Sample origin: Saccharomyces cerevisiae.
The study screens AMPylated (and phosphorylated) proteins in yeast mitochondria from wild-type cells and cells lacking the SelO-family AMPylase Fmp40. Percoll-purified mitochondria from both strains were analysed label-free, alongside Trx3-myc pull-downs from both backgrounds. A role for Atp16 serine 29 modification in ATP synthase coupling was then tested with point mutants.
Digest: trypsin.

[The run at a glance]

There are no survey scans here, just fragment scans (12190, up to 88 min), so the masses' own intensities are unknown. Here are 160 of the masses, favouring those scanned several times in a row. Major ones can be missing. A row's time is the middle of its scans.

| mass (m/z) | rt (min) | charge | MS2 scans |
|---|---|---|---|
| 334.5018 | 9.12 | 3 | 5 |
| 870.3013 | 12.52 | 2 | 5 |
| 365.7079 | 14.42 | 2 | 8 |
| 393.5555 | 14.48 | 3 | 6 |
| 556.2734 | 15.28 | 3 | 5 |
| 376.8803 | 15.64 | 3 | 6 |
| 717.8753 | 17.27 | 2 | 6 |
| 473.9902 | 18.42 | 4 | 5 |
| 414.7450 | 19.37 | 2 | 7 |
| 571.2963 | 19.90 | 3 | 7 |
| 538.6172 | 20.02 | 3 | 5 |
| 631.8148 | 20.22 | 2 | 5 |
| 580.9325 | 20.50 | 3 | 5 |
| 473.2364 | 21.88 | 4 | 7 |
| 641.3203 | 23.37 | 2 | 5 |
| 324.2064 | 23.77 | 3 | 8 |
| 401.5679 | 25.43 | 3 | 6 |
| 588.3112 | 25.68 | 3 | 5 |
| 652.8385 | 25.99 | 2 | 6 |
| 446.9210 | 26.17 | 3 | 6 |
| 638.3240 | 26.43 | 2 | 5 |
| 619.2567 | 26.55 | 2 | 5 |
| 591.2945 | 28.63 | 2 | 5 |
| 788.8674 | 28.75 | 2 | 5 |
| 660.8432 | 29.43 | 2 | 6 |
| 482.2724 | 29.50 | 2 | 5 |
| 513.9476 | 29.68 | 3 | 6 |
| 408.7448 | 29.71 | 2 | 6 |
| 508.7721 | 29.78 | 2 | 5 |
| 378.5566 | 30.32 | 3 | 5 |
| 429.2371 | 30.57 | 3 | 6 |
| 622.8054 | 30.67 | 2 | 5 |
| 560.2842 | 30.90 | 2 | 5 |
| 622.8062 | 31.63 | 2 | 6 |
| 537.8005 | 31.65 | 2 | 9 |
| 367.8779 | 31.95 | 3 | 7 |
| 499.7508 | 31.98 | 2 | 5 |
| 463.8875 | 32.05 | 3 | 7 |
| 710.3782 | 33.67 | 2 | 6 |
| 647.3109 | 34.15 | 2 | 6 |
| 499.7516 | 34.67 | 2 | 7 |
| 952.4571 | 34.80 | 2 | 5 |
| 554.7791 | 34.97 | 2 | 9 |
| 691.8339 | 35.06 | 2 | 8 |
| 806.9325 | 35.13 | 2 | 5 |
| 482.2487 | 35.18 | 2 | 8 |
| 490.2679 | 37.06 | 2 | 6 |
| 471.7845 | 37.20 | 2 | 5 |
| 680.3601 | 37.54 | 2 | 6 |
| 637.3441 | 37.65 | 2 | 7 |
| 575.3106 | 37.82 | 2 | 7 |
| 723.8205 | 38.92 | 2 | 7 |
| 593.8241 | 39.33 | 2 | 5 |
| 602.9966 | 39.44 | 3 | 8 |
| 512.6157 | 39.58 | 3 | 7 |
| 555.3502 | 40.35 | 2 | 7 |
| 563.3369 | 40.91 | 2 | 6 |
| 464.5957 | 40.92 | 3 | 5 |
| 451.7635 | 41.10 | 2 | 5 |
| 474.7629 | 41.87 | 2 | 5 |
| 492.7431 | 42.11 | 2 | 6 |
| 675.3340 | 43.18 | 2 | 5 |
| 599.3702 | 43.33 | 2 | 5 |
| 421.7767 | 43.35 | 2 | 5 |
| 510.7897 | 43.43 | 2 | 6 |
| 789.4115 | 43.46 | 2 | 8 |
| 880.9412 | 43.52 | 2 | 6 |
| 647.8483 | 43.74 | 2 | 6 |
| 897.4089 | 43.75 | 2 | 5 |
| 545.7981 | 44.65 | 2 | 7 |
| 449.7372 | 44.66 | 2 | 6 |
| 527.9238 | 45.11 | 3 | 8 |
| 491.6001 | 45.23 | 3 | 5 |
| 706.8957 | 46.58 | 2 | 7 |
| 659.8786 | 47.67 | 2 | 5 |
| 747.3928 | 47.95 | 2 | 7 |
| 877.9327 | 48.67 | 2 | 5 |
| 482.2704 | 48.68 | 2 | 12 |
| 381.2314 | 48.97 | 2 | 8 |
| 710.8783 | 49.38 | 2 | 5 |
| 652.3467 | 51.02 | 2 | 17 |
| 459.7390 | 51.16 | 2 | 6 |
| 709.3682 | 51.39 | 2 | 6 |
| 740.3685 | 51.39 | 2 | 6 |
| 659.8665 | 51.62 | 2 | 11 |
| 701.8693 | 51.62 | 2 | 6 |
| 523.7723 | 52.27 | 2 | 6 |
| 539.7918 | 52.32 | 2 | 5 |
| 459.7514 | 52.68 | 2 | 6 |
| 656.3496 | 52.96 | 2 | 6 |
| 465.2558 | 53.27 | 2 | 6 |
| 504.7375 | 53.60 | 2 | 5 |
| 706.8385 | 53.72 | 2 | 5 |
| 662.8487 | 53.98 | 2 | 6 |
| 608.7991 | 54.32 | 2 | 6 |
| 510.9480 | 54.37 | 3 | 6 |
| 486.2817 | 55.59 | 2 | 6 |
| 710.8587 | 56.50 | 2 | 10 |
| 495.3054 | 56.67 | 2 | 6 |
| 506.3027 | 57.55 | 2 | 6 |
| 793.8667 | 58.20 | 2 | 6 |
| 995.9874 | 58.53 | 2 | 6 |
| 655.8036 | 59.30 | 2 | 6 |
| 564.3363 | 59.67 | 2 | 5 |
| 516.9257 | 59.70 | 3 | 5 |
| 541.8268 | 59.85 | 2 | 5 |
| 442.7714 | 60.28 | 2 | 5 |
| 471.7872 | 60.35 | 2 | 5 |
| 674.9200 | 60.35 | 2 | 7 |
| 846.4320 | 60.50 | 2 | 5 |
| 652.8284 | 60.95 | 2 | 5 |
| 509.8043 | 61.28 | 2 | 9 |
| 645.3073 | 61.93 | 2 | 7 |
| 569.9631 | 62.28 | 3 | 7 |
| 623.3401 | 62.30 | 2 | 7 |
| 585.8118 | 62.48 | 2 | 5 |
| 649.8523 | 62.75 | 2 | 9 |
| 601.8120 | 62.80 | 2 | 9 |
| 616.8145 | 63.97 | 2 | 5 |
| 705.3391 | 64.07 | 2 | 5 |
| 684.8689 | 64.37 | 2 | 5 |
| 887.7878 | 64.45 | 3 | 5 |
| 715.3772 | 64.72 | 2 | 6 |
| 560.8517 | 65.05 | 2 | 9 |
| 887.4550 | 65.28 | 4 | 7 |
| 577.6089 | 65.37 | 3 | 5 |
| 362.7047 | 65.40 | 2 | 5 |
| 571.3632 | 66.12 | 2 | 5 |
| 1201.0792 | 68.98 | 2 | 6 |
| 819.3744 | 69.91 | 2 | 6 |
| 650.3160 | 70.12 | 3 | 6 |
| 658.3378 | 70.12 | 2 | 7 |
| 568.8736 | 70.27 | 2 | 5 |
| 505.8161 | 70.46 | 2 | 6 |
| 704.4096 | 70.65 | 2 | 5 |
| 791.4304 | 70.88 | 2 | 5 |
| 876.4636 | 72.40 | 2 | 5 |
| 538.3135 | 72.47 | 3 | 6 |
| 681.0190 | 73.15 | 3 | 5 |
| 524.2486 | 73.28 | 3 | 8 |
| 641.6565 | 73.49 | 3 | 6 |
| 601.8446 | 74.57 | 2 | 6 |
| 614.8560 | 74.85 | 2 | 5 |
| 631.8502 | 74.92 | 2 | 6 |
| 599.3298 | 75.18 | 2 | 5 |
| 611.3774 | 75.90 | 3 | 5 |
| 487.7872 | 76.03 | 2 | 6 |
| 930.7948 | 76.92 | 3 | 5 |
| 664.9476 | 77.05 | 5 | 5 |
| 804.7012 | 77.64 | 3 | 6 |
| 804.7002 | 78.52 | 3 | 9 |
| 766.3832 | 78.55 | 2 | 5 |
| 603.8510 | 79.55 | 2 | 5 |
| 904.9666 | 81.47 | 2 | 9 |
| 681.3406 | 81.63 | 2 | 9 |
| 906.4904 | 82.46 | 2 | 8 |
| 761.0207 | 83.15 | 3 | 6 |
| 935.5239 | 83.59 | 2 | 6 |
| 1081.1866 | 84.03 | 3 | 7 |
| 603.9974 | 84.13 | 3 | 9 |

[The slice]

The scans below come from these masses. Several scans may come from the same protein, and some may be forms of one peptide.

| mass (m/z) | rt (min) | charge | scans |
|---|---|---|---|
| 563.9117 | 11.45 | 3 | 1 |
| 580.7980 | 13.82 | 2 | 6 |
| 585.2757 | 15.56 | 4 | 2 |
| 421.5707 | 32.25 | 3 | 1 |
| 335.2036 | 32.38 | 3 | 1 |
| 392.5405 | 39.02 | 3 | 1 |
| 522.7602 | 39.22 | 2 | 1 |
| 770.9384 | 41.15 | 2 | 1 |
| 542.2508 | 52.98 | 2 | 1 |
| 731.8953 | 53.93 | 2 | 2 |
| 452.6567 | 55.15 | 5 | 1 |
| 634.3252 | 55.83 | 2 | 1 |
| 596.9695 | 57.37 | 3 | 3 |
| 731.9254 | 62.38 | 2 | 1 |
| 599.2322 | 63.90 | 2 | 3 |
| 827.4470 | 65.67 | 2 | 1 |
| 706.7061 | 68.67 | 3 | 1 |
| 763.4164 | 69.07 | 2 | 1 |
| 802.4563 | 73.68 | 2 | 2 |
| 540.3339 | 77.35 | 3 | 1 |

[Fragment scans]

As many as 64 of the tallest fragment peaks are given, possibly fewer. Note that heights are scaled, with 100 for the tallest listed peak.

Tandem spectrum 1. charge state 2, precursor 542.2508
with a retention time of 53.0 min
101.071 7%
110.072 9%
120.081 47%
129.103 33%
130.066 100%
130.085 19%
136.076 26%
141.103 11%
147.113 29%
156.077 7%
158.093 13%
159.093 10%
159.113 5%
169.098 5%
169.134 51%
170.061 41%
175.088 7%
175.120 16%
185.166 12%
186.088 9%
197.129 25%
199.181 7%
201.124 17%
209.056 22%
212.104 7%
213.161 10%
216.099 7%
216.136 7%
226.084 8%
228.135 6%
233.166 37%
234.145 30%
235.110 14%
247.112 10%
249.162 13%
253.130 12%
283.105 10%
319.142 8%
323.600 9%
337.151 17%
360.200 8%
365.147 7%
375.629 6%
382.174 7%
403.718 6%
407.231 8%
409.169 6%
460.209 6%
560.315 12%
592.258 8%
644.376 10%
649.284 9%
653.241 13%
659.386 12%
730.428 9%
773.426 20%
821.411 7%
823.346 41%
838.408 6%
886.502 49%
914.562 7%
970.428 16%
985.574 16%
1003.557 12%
Peptide call: IFGLC[Methylthio]NNEK
Confidence: 0.99
Other possibilities: none found
Protein: COX assembly mitochondrial protein 2 (CMC2, Q3E7A4)
Peaks accounted for: 120.081 immonium F; 823.346 y7+; 233.166 a2+; 129.103 y1-H2O+; 147.113 y1+; 130.085 y1-NH3+; 970.428 y8+; 653.241 y5+

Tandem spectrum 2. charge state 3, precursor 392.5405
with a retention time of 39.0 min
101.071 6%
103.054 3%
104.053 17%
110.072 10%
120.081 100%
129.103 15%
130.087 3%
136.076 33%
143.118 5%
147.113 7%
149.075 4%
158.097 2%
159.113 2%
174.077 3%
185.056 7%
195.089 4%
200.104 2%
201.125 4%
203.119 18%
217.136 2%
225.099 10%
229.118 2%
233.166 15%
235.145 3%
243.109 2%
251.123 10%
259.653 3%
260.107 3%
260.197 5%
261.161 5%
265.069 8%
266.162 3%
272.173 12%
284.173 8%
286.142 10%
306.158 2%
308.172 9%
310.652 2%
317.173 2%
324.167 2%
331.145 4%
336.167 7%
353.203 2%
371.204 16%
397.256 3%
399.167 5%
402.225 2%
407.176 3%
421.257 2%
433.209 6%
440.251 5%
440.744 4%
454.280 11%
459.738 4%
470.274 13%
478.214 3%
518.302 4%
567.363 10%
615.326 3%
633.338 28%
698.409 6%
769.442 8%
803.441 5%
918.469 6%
Peptide call: FMQAMIGHLK
Confidence: 0.98
Other possibilities: none found
Protein: Flavohemoprotein (YHB1, P39676)
Peaks accounted for: 120.081 immonium F; 104.053 immonium M; 129.103 y1-H2O+; 454.280 y4+; 251.123 a2+; 567.363 y5+; 110.072 immonium H; 308.172 IGH internal; 769.442 y7+; 147.113 y1+; 101.071 immonium Q; 698.409 y6+; 260.197 y2+; 440.744 y8-NH3++; 331.145 MQA internal; 407.176 b3+; 478.214 b4+; 130.087 y1-NH3+; 397.256 y3+; 421.257 IGHL internal

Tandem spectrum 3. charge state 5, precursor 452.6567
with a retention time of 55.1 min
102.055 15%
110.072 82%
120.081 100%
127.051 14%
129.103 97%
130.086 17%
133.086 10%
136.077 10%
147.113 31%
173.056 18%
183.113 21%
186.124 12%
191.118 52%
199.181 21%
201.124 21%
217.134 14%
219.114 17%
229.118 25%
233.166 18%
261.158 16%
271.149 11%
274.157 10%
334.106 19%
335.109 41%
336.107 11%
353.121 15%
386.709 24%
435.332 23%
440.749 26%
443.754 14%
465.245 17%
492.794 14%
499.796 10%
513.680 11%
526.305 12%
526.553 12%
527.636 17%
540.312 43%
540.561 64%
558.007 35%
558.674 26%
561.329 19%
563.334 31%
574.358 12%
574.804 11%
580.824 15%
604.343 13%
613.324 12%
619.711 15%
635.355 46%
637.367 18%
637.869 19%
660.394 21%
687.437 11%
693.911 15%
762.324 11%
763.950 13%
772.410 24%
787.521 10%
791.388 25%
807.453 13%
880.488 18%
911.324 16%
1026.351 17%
Peptide call: TGDEGKPRPPIIILHGLFGNK
Confidence: 0.90
Other possibilities: none found
Protein: Probable alcohol acetyltransferase (IMO32, P53219)
Peaks accounted for: 120.081 immonium F; 129.103 y1-H2O+; 110.072 immonium H; 635.355 y6+; 558.007 y15+++; 147.113 y1+; 386.709 y7++; 772.410 y7+; 130.086 y1-NH3+; 465.245 y4+; 261.158 y2+; 619.711 y17+++; 102.055 immonium E; 574.804 b11++; 499.796 y9++

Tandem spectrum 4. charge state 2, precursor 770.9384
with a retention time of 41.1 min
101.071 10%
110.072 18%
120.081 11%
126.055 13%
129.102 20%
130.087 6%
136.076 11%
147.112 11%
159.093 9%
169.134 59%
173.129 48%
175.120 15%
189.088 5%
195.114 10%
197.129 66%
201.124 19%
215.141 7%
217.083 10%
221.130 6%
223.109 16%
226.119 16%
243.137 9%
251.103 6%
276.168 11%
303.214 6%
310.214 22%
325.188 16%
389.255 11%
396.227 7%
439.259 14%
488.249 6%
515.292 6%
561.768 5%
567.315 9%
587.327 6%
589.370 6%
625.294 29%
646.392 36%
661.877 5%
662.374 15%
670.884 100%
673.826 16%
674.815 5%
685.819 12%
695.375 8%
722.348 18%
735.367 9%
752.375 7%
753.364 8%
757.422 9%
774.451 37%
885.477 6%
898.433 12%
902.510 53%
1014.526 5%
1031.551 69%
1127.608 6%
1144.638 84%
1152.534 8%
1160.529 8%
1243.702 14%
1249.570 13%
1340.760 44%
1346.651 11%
Peptide call: TVPVLEQQGTVITR
Confidence: 0.99
Other possibilities: none found
Protein: Flavohemoprotein (YHB1, P39676)
Peaks accounted for: 670.884 y12++; 1144.638 y10+; 1031.551 y9+; 197.129 VP internal; 169.134 VP-CO internal; 902.510 y8+; 173.129 a2+; 1340.760 y12+; 774.451 y7+; 646.392 y6+; 310.214 PVL internal; 201.124 b2+; 662.374 y12-NH3++; 175.120 y1+; 1243.702 y11+; 439.259 PVLE internal; 276.168 y2+; 389.255 y3+; 101.071 immonium Q; 567.315 PVLEQ internal; 243.137 LE internal; 757.422 y7-NH3+; 695.375 PVLEQQ internal; 215.141 IT internal; 885.477 y8-NH3+; 1127.608 y10-NH3+; 589.370 y5+; 1014.526 y9-NH3+; 661.877 y12-H2O++

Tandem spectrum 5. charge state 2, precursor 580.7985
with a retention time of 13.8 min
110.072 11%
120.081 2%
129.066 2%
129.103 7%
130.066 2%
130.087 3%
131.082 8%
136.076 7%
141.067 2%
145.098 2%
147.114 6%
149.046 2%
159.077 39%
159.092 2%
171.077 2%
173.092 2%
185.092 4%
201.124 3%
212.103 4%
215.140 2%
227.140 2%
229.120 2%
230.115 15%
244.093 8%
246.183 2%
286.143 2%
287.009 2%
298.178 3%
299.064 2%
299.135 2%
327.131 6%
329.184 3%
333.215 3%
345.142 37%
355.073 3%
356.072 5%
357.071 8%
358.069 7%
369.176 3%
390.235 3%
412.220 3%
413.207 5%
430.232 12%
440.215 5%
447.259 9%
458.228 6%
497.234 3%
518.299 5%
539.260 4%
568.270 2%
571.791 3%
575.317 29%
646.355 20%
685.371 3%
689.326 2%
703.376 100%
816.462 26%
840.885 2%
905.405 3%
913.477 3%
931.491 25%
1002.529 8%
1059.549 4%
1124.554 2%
Peptide call: TGADLGAGAGGSVK
Confidence: 0.99
Other possibilities: none found
Protein: Nitrogen permease reactivator protein (NPR1, P22211)
Peaks accounted for: 703.376 y9+; 159.077 b2+; 345.142 b4+; 575.317 y7+; 816.462 y10+; 931.491 y11+; 646.355 y8+; 230.115 b3+; 430.232 y5-NH3+; 447.259 y5+; 244.093 GAD internal; 131.082 a2+; 1002.529 y12+; 129.103 y1-H2O+; 327.131 b4-H2O+; 458.228 b5+; 147.114 y1+; 518.299 y6+; 440.215 b5-H2O+; 1059.549 y13+; 212.103 b3-H2O+; 685.371 y9-H2O+; 497.234 b6-H2O+; 571.791 precursor-H2O++; 130.087 y1-NH3+; 333.215 y3+; 390.235 y4+; 201.124 DL-CO internal; 913.477 y11-H2O+; 246.183 y2+; 229.120 DL internal; 568.270 b7-H2O+; 286.143 DLG internal; 141.067 b2-H2O+; 129.066 GA internal

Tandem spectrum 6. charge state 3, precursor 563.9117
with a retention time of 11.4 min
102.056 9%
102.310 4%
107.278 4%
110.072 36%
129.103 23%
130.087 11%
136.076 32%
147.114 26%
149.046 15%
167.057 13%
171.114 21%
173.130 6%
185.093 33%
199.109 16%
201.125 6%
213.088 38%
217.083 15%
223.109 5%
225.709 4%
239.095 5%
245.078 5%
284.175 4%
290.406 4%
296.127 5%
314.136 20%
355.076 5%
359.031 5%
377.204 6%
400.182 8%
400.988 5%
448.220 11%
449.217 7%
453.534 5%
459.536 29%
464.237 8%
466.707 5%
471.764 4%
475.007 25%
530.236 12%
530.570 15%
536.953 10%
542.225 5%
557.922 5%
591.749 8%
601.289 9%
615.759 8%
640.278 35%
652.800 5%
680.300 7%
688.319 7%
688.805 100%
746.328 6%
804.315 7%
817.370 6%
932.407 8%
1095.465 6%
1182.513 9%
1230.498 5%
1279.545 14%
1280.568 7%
Peptide call: TPDPPSYDESHSTEK
Confidence: 0.99
Other possibilities: none found
Protein: Nitrogen permease reactivator protein (NPR1, P22211)
Peaks accounted for: 688.805 y12++; 213.088 PD internal; 110.072 immonium H; 640.278 y11++; 185.093 PS internal; 136.076 immonium Y; 459.536 y12+++; 147.114 y1+; 129.103 y1-H2O+; 171.114 a2+; 314.136 b3+; 199.109 b2+; 530.570 y14+++ isotope; 217.083 ES internal; 1279.545 y11+; 530.236 y14+++; 130.087 y1-NH3+; 102.056 immonium E; 1182.513 y10+; 601.289 y5+; 591.749 y10++; 464.237 y4+; 400.182 y7-H2O++; 932.407 y8+; 680.300 y12-NH3++; 688.319 y6+; 377.204 y3+; 1095.465 y9+; 746.328 y13++; 817.370 y7+; 296.127 b3-H2O+; 245.078 DE internal; 466.707 y8++

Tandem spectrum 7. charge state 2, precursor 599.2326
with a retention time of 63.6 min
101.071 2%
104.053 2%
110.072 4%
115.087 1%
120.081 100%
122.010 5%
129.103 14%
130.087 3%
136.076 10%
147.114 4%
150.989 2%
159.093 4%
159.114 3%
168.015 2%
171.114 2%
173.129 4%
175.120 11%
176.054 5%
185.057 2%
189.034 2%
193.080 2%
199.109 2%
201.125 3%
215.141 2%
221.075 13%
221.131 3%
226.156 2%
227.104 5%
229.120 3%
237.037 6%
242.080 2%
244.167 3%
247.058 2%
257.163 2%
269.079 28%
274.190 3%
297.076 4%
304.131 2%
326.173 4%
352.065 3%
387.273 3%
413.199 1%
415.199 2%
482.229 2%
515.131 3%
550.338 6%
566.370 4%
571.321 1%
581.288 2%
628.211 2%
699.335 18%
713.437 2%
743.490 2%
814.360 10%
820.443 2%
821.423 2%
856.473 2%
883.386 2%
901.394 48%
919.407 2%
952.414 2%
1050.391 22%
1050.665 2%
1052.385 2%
Peptide call: FC[Methylthio]SDC[Methylthio]YLVR
Confidence: 0.99
Other possibilities: none found
Protein: Large ribosomal subunit protein bL36m (RTC6, O14464)
Peaks accounted for: 120.081 immonium F; 901.394 y7+; 269.079 a2+; 1050.391 y8+; 699.335 y5+; 175.120 y1+; 136.076 immonium Y; 814.360 y6+; 237.037 C[Methylthio]S internal; 550.338 y4+; 297.076 b2+; 387.273 y3+; 274.190 y2+; 352.065 C[Methylthio]SD internal; 515.131 SDC[Methylthio]Y internal; 883.386 y7-H2O+; 257.163 y2-NH3+

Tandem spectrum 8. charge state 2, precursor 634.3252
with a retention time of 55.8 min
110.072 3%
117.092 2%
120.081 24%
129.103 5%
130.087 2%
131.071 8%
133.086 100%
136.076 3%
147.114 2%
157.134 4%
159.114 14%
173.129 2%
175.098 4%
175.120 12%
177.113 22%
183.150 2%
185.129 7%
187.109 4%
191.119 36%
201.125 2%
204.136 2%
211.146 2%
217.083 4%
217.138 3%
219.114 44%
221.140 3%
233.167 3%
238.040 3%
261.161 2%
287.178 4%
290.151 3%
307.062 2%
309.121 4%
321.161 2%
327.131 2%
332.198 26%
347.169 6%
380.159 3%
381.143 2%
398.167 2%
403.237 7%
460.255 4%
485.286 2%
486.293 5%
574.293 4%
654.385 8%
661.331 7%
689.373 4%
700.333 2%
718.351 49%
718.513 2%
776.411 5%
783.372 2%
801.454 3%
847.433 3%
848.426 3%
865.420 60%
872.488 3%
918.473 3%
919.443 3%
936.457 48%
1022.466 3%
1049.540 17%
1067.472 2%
Peptide call: AFLAFGSNIGDR
Confidence: 0.99
Other possibilities: none found
Protein: Folic acid synthesis protein FOL1 (FOL1, P53848)
Peaks accounted for: 865.420 y8+; 718.351 y7+; 936.457 y9+; 219.114 b2+; 191.119 a2+; 332.198 b3+; 120.081 immonium F; 1049.540 y10+; 175.120 y1+; 403.237 b4+; 661.331 y6+; 185.129 LA internal; 347.169 y3+; 157.134 LA-CO internal; 574.293 y5+; 460.255 y4+; 290.151 y2+; 233.167 FL-CO internal; 261.161 FL internal

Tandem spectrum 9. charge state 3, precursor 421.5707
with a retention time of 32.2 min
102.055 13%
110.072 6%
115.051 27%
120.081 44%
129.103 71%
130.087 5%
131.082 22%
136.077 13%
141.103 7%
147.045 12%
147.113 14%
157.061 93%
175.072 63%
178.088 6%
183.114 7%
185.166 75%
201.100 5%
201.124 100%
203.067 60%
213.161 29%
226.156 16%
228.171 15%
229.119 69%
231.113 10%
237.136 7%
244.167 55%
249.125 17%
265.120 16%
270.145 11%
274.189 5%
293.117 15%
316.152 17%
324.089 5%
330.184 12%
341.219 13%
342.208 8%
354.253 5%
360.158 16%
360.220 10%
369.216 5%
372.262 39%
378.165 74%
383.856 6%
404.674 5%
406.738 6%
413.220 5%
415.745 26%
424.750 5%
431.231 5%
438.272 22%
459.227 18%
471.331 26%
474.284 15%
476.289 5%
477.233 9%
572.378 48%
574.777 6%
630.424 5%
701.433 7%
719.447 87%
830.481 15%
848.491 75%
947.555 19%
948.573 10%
Peptide call: SDIVEFTVKPK
Confidence: 0.99
Other possibilities: none found
Protein: Flavohemoprotein (YHB1, P39676)
Peaks accounted for: 201.124 TV internal; 719.447 y6+; 848.491 y7+; 185.166 IV-CO internal; 378.165 EFT internal; 129.103 y1-H2O+; 229.119 DI internal; 175.072 a2+; 203.067 b2+; 244.167 y2+; 572.378 y5+; 120.081 immonium F; 372.262 y3+; 213.161 IV internal; 471.331 y4+; 415.745 y7-H2O++; 947.555 y8+; 316.152 b3+; 249.125 FT internal; 360.158 EFT-H2O internal; 226.156 y2-H2O+; 474.284 y8++; 228.171 VK internal; 830.481 y7-H2O+; 147.113 y1+; 102.055 immonium E; 231.113 FT-H2O internal; 477.233 VEFT internal; 183.114 TV-H2O internal; 701.433 y6-H2O+; 130.087 y1-NH3+; 424.750 y7++; 476.289 FTVK internal; 354.253 y3-H2O+

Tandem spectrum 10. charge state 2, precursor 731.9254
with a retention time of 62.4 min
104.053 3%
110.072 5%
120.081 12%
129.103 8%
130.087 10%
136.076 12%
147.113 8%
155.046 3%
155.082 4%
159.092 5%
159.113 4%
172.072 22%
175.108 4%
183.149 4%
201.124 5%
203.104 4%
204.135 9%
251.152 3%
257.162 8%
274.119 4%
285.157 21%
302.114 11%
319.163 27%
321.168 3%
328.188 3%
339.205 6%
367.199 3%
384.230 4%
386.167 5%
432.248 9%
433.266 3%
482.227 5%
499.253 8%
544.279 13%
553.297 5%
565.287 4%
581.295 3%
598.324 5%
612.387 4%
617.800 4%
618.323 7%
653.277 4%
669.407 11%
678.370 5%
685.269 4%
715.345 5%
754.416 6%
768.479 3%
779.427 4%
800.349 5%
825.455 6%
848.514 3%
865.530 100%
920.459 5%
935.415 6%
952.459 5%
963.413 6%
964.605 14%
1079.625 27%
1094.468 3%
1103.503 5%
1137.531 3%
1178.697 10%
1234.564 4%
Peptide call: GNIVDVPVGPGLLGR
Confidence: 0.99
Other possibilities: none found
Protein: ATP synthase subunit alpha, mitochondrial (ATP1, P07251)
Peaks accounted for: 865.530 y9+; 1079.625 y11+; 172.072 b2+; 285.157 b3+; 964.605 y10+; 669.407 y7+; 1178.697 y12+; 499.253 b5+; 257.162 a3+; 598.324 b6+; 482.227 b5-NH3+; 612.387 y6+; 155.082 GP internal; 384.230 b4+; 155.046 b2-NH3+; 433.266 y9++; 367.199 b4-NH3+; 848.514 y9-NH3+; 328.188 IVD internal; 581.295 b6-NH3+; 768.479 y8+

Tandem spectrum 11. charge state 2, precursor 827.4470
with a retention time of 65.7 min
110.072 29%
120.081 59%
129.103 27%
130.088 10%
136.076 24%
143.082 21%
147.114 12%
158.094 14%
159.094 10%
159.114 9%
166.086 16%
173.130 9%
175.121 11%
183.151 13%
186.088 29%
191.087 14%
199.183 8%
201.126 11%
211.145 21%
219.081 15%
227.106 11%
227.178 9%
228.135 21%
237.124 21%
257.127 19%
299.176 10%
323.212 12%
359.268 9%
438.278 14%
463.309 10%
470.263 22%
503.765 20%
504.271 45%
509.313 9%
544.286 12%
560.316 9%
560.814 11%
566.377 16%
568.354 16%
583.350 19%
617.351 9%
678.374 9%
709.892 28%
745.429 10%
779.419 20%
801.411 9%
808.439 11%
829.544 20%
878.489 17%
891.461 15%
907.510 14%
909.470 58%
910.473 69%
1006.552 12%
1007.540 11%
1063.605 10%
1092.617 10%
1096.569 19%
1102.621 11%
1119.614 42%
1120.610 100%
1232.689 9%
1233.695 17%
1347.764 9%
Peptide call: IIVHTDTEPLINAAF
Confidence: 0.99
Other possibilities: none found
Protein: Flavohemoprotein (YHB1, P39676)
Peaks accounted for: 120.081 immonium F; 909.470 b8+; 1119.614 b10+; 110.072 immonium H; 237.124 y2+; 503.765 b9++; 257.127 NAA internal; 166.086 y1+; 891.461 b8-H2O+; 560.814 b10++ isotope; 463.309 b4+; 745.429 y7+; 509.313 PLINA internal; 560.316 b10++; 227.178 b2+; 1232.689 b11+; 199.183 a2+

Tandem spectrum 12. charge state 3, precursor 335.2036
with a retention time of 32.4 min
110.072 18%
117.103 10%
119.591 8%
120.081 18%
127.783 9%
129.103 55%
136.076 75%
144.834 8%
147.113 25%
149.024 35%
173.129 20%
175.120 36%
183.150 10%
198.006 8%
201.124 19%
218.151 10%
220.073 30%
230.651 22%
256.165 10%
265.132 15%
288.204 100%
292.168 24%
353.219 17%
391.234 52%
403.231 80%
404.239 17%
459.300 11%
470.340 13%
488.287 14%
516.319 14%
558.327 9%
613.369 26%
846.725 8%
Peptide call: YKVPLDIR
Confidence: 0.99
Other possibilities: none found
Protein: Peroxisomal coenzyme A diphosphatase 1, peroxisomal (PCD1, Q12524)
Peaks accounted for: 288.204 y2+; 403.231 y3+; 136.076 immonium Y; 391.234 b3+; 175.120 y1+; 613.369 y5+; 292.168 b2+; 488.287 b4+; 516.319 y4+

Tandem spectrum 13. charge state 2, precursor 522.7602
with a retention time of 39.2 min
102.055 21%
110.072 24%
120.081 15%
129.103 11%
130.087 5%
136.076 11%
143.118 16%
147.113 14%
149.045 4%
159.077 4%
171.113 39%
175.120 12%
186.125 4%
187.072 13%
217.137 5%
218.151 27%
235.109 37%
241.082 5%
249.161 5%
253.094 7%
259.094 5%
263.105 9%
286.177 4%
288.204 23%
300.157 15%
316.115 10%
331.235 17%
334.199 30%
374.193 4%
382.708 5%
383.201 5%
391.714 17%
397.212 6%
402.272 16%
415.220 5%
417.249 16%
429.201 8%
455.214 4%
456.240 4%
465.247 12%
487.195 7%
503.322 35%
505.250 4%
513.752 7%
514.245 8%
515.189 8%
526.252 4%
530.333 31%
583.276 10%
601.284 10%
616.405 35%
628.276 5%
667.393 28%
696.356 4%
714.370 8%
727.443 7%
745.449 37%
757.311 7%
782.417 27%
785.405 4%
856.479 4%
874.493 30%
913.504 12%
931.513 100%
Peptide call: DFDHLELR
Confidence: 0.99
Other possibilities: none found
Protein: Lysine--tRNA ligase, mitochondrial (MSK1, P32048)
Peaks accounted for: 235.109 a2+; 530.333 y4+; 334.199 y5++; 667.393 y5+; 782.417 y6+; 110.072 immonium H; 288.204 y2+; 102.055 immonium E; 391.714 y6++; 417.249 y3+; 120.081 immonium F; 175.120 y1+; 465.247 y7++; 263.105 b2+; 514.245 precursor-NH3++; 515.189 b4+; 513.752 precursor-H2O++; 487.195 a4+; 382.708 y6-H2O++; 383.201 y6-NH3++; 628.276 b5+; 456.240 y7-H2O++
Probable second peptide in the scan: LGEELTAIAK (2+, m/z 522.80): 147.113 y1+; 171.113 b2+; 218.151 y2+; 300.157 b3+; 331.235 y3+; 402.272 y4+; 429.201 b4+; 503.322 y5+; 616.405 y6+; 714.370 b7+; 745.449 y7+; 874.493 y8+; 931.513 y9+

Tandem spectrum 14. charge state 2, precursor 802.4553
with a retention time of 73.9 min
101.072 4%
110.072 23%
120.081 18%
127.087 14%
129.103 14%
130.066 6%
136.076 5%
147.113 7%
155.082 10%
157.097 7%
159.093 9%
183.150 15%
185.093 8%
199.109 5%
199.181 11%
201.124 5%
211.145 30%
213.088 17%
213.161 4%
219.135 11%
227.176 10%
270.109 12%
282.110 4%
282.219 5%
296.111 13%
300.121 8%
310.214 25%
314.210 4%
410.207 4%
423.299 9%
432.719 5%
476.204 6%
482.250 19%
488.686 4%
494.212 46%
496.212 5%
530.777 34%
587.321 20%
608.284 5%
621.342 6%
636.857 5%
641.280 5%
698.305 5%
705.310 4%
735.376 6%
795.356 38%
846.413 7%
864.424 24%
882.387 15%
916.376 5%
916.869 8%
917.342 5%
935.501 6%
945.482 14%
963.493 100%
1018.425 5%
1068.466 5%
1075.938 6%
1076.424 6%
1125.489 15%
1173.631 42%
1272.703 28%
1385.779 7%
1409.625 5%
Peptide call: ELIHQNEVPLVLLS
Confidence: 0.99
Other possibilities: none found
Protein: Flavohemoprotein (YHB1, P39676)
Peaks accounted for: 963.493 b8+; 1173.631 b10+; 530.777 b9++; 211.145 PL internal; 1272.703 b11+; 310.214 VPL internal; 864.424 b7+; 110.072 immonium H; 587.321 b10++; 482.250 b8++; 183.150 PL-CO internal; 945.482 b8-H2O+; 199.181 LI-CO internal; 219.135 y2+; 227.176 LI internal; 423.299 PLVL internal; 846.413 b7-H2O+; 1385.779 b12+; 735.376 b6+; 621.342 b5+; 935.501 a8+; 432.719 b7++; 636.857 b11++; 201.124 y2-H2O+; 213.161 LV internal; 314.210 y3-H2O+; 101.072 immonium Q

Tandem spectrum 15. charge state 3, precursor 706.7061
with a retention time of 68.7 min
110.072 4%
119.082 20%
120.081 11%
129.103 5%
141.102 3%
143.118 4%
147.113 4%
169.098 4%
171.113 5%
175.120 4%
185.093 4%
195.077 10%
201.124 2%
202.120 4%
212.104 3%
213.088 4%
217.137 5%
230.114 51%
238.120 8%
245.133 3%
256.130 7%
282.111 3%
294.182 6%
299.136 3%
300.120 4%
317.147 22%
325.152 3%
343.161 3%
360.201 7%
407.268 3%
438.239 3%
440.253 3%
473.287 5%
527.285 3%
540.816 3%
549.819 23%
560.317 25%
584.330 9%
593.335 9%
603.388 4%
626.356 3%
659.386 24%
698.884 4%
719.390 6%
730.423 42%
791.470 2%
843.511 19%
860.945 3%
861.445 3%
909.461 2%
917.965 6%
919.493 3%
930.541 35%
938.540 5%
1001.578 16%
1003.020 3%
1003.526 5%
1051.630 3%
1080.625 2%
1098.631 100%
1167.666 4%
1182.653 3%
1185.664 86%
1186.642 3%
Peptide call: LGINSANEHMIFSTPVLFK
Confidence: 0.90
Other possibilities: none found
Protein: Delta(3,5)-Delta(2,4)-dienoyl-CoA isomerase (DCI1, Q08558)
Peaks accounted for: 120.081 immonium F; 917.965 y16++; 294.182 y2+; 938.540 y8+; 129.103 y1-H2O+; 171.113 b2+; 1003.526 y18++ isotope; 147.113 y1+; 603.388 y5+; 143.118 a2+; 110.072 immonium H; 1051.630 y9+; 861.445 y15++ isotope; 407.268 y3+; 1182.653 y10+; 1003.020 y18++; 860.945 y15++; 909.461 y16-NH3++; 791.470 y7+

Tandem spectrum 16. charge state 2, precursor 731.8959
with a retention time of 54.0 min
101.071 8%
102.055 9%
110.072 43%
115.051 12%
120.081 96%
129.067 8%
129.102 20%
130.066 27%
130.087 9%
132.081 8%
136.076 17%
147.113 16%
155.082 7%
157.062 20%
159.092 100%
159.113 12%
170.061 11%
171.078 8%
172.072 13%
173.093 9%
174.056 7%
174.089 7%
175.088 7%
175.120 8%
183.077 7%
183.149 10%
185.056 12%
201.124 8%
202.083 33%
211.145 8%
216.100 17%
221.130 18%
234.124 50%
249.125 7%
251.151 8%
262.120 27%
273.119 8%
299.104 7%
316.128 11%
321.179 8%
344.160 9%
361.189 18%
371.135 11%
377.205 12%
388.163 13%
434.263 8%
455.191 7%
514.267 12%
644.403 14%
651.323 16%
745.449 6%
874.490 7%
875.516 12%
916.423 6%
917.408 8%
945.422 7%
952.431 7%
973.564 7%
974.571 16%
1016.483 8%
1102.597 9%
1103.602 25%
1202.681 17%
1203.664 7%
Peptide call: NFVEVETPILSSK
Confidence: 0.99
Other possibilities: none found
Protein: Lysine--tRNA ligase, mitochondrial (MSK1, P32048)
Peaks accounted for: 120.081 immonium F; 234.124 a2+; 262.120 b2+; 129.102 y1-H2O+; 361.189 b3+; 147.113 y1+; 644.403 y6+; 1102.597 y10+; 130.087 y1-NH3+; 344.160 b3-NH3+; 102.055 immonium E; 434.263 y4+; 321.179 y3+; 874.490 y8+; 973.564 y9+; 745.449 y7+

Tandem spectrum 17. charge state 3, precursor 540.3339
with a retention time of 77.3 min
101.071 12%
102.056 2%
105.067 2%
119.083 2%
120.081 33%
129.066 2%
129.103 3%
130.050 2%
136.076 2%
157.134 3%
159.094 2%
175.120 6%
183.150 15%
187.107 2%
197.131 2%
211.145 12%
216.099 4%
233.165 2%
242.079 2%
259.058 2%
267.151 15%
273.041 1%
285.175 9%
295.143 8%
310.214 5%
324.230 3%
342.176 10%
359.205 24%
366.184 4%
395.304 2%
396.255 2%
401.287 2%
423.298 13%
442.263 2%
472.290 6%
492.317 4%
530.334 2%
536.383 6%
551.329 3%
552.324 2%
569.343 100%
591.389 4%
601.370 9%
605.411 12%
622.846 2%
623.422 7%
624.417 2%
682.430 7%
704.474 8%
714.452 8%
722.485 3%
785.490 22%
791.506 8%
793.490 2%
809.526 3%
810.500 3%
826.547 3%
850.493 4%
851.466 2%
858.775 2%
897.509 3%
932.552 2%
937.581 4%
Peptide call: LPIVLSVSQLPLPSR
Confidence: 0.99
Other possibilities: none found
Protein: Lysine--tRNA ligase, mitochondrial (MSK1, P32048)
Peaks accounted for: 569.343 y5+; 359.205 y3+; 183.150 a2+; 423.298 b4+; 101.071 immonium Q; 211.145 b2+; 605.411 b6-H2O+; 342.176 y3-NH3+; 285.175 y5++; 704.474 b7-H2O+; 791.506 b8-H2O+; 623.422 b6+; 682.430 y6+; 175.120 y1+; 536.383 b5+; 472.290 y4+; 310.214 PIV internal; 216.099 SQ internal; 937.581 b9+; 551.329 y5-H2O+; 324.230 b3+; 722.485 b7+; 395.304 a4+; 187.107 SV internal
Probable second peptide in the scan: FFAIAEIIR (2+, m/z 540.32): 295.143 b2+; 366.184 b3+; 401.287 y3+; 530.334 y4+; 601.370 y5+; 714.452 y6+; 785.490 y7+

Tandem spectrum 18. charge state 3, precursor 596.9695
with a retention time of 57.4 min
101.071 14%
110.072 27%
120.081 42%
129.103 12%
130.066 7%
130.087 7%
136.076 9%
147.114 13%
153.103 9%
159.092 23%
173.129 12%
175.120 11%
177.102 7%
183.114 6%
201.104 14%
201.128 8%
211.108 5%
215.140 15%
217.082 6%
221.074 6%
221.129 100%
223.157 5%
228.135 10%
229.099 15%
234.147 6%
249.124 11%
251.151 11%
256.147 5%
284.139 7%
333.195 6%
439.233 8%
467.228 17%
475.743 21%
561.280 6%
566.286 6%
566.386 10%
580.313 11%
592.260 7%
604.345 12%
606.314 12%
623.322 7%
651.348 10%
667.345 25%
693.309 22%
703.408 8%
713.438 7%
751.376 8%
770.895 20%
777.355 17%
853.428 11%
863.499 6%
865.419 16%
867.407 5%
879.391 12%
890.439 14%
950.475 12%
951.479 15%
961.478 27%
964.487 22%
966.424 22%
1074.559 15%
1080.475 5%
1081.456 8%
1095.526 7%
Peptide call: TFSELHLALSENNWK
Confidence: 0.99
Other possibilities: none found
Protein: Lysine--tRNA ligase, mitochondrial (MSK1, P32048)
Peaks accounted for: 221.129 a2+; 120.081 immonium F; 110.072 immonium H; 961.478 y8+; 159.092 immonium W; 770.895 y13++; 777.355 y6+; 467.228 SELH internal; 1074.559 y9+; 890.439 y7+; 147.114 y1+; 606.314 y10++; 129.103 y1-H2O+; 249.124 b2+; 130.087 y1-NH3+; 561.280 y4+; 333.195 y2+

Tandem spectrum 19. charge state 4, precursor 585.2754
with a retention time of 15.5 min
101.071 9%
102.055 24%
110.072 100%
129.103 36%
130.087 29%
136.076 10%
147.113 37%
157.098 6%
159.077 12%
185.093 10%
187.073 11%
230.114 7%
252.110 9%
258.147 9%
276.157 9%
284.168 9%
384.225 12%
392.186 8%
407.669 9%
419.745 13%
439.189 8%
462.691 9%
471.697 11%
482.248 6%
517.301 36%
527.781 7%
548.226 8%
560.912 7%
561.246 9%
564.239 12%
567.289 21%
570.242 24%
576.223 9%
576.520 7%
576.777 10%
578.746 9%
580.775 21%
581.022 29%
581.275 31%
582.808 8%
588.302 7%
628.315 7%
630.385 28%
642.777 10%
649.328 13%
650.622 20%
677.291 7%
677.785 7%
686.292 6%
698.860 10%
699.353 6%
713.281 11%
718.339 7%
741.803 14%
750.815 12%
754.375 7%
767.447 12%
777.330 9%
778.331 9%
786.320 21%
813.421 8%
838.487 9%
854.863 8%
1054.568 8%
Peptide call: GEDHHHTQVDQSEAHIAGLEK
Confidence: 0.99
Other possibilities: none found
Protein: Nitrogen permease reactivator protein (NPR1, P22211)
Peaks accounted for: 110.072 immonium H; 147.113 y1+; 129.103 y1-H2O+; 517.301 y5+; 581.275 precursor-NH3++++ isotope; 130.087 y1-NH3+; 581.022 precursor-NH3++++; 630.385 y6+; 102.055 immonium E; 570.242 b15+++; 580.775 precursor-H2O++++; 786.320 b14++; 650.622 b18+++; 741.803 b13-H2O++; 419.745 y8++; 649.328 y12++; 159.077 a2+; 750.815 b13++; 384.225 y7++; 767.447 y7+; 471.697 b8++; 187.073 b2+; 713.281 b6+; 698.860 y13++; 642.777 b11++; 576.223 b5+; 101.071 immonium Q; 258.147 y2-H2O+; 838.487 y8+; 777.330 b14-H2O++; 578.746 b10++; 407.669 b7++; 462.691 b8-H2O++; 276.157 y2+; 813.421 y15++; 854.863 b15++; 548.226 a5+; 582.808 y11-H2O++; 1054.568 y10+; 230.114 TQ internal; 754.375 y14-NH3++; 677.785 b12-NH3++; 588.302 y16+++; 677.291 b12-H2O++; 527.781 y10++; 686.292 b12++

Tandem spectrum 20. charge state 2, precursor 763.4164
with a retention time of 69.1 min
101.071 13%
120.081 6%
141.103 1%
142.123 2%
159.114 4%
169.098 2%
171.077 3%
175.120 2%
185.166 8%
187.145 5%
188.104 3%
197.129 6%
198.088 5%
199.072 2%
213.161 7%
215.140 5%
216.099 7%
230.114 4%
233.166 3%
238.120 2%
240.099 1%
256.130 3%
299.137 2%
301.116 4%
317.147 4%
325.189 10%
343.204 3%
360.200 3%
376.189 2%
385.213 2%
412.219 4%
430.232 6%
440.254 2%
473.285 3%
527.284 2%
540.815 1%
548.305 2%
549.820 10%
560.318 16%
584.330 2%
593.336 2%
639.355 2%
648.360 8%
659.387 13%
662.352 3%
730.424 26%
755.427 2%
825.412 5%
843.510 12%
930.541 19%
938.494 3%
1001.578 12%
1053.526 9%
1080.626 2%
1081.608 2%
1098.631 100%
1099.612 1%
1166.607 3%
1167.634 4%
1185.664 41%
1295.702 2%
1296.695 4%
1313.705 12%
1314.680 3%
Peptide call: IVFIDLYNGSSGLK
Confidence: 0.90
Other possibilities: none found
Protein: Lysine--tRNA ligase, mitochondrial (MSK1, P32048)
Peaks accounted for: 1053.526 y10+; 185.166 a2+; 213.161 b2+; 120.081 immonium F; 825.412 y8+; 1166.607 y11+; 662.352 y7+; 938.494 y9+; 548.305 y6+

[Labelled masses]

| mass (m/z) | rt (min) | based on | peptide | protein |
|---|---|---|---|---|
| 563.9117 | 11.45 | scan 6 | TPDPPSYDESHSTEK | NPR1 |
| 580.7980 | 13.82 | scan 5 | TGADLGAGAGGSVK | NPR1 |
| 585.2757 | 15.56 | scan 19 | GEDHHHTQVDQSEAHIAGLEK | NPR1 |
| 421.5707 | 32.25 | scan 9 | SDIVEFTVKPK | YHB1 |
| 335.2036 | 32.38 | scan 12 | YKVPLDIR | PCD1 |
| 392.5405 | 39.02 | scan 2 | FMQAMIGHLK | YHB1 |
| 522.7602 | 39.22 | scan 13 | DFDHLELR | MSK1 |
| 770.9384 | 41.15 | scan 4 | TVPVLEQQGTVITR | YHB1 |
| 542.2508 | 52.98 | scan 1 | IFGLC[Methylthio]NNEK | CMC2 |
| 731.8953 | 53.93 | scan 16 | NFVEVETPILSSK | MSK1 |
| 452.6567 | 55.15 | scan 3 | TGDEGKPRPPIIILHGLFGNK | IMO32 |
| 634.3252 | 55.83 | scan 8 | AFLAFGSNIGDR | FOL1 |
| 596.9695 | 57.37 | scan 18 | TFSELHLALSENNWK | MSK1 |
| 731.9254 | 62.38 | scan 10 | GNIVDVPVGPGLLGR | ATP1 |
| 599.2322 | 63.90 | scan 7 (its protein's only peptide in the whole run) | FC[Methylthio]SDC[Methylthio]YLVR | RTC6 (rests on one peptide) |
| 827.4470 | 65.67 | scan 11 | IIVHTDTEPLINAAF | YHB1 |
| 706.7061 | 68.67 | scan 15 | LGINSANEHMIFSTPVLFK | DCI1 |
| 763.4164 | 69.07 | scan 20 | IVFIDLYNGSSGLK | MSK1 |
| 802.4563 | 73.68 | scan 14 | ELIHQNEVPLVLLS | YHB1 |
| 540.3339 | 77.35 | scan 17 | LPIVLSVSQLPLPSR | MSK1 |

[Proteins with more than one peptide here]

- Scans 2, 4, 9, 11 and 14: 5 peptides of Flavohemoprotein (YHB1, P39676). These scans cover residues 13-26, 162-172, 266-279, 334-348 and 367-376 of its 399 residues.
- Scans 5, 6 and 19: 3 peptides of Nitrogen permease reactivator protein (NPR1, P22211). These scans cover residues 440-453, 670-684 and 762-782 of its 790 residues.
- Scans 13, 16, 17, 18 and 20: 5 peptides of Lysine--tRNA ligase, mitochondrial (MSK1, P32048). These scans cover residues 117-130, 190-204, 245-257, 272-279 and 361-375 of its 576 residues.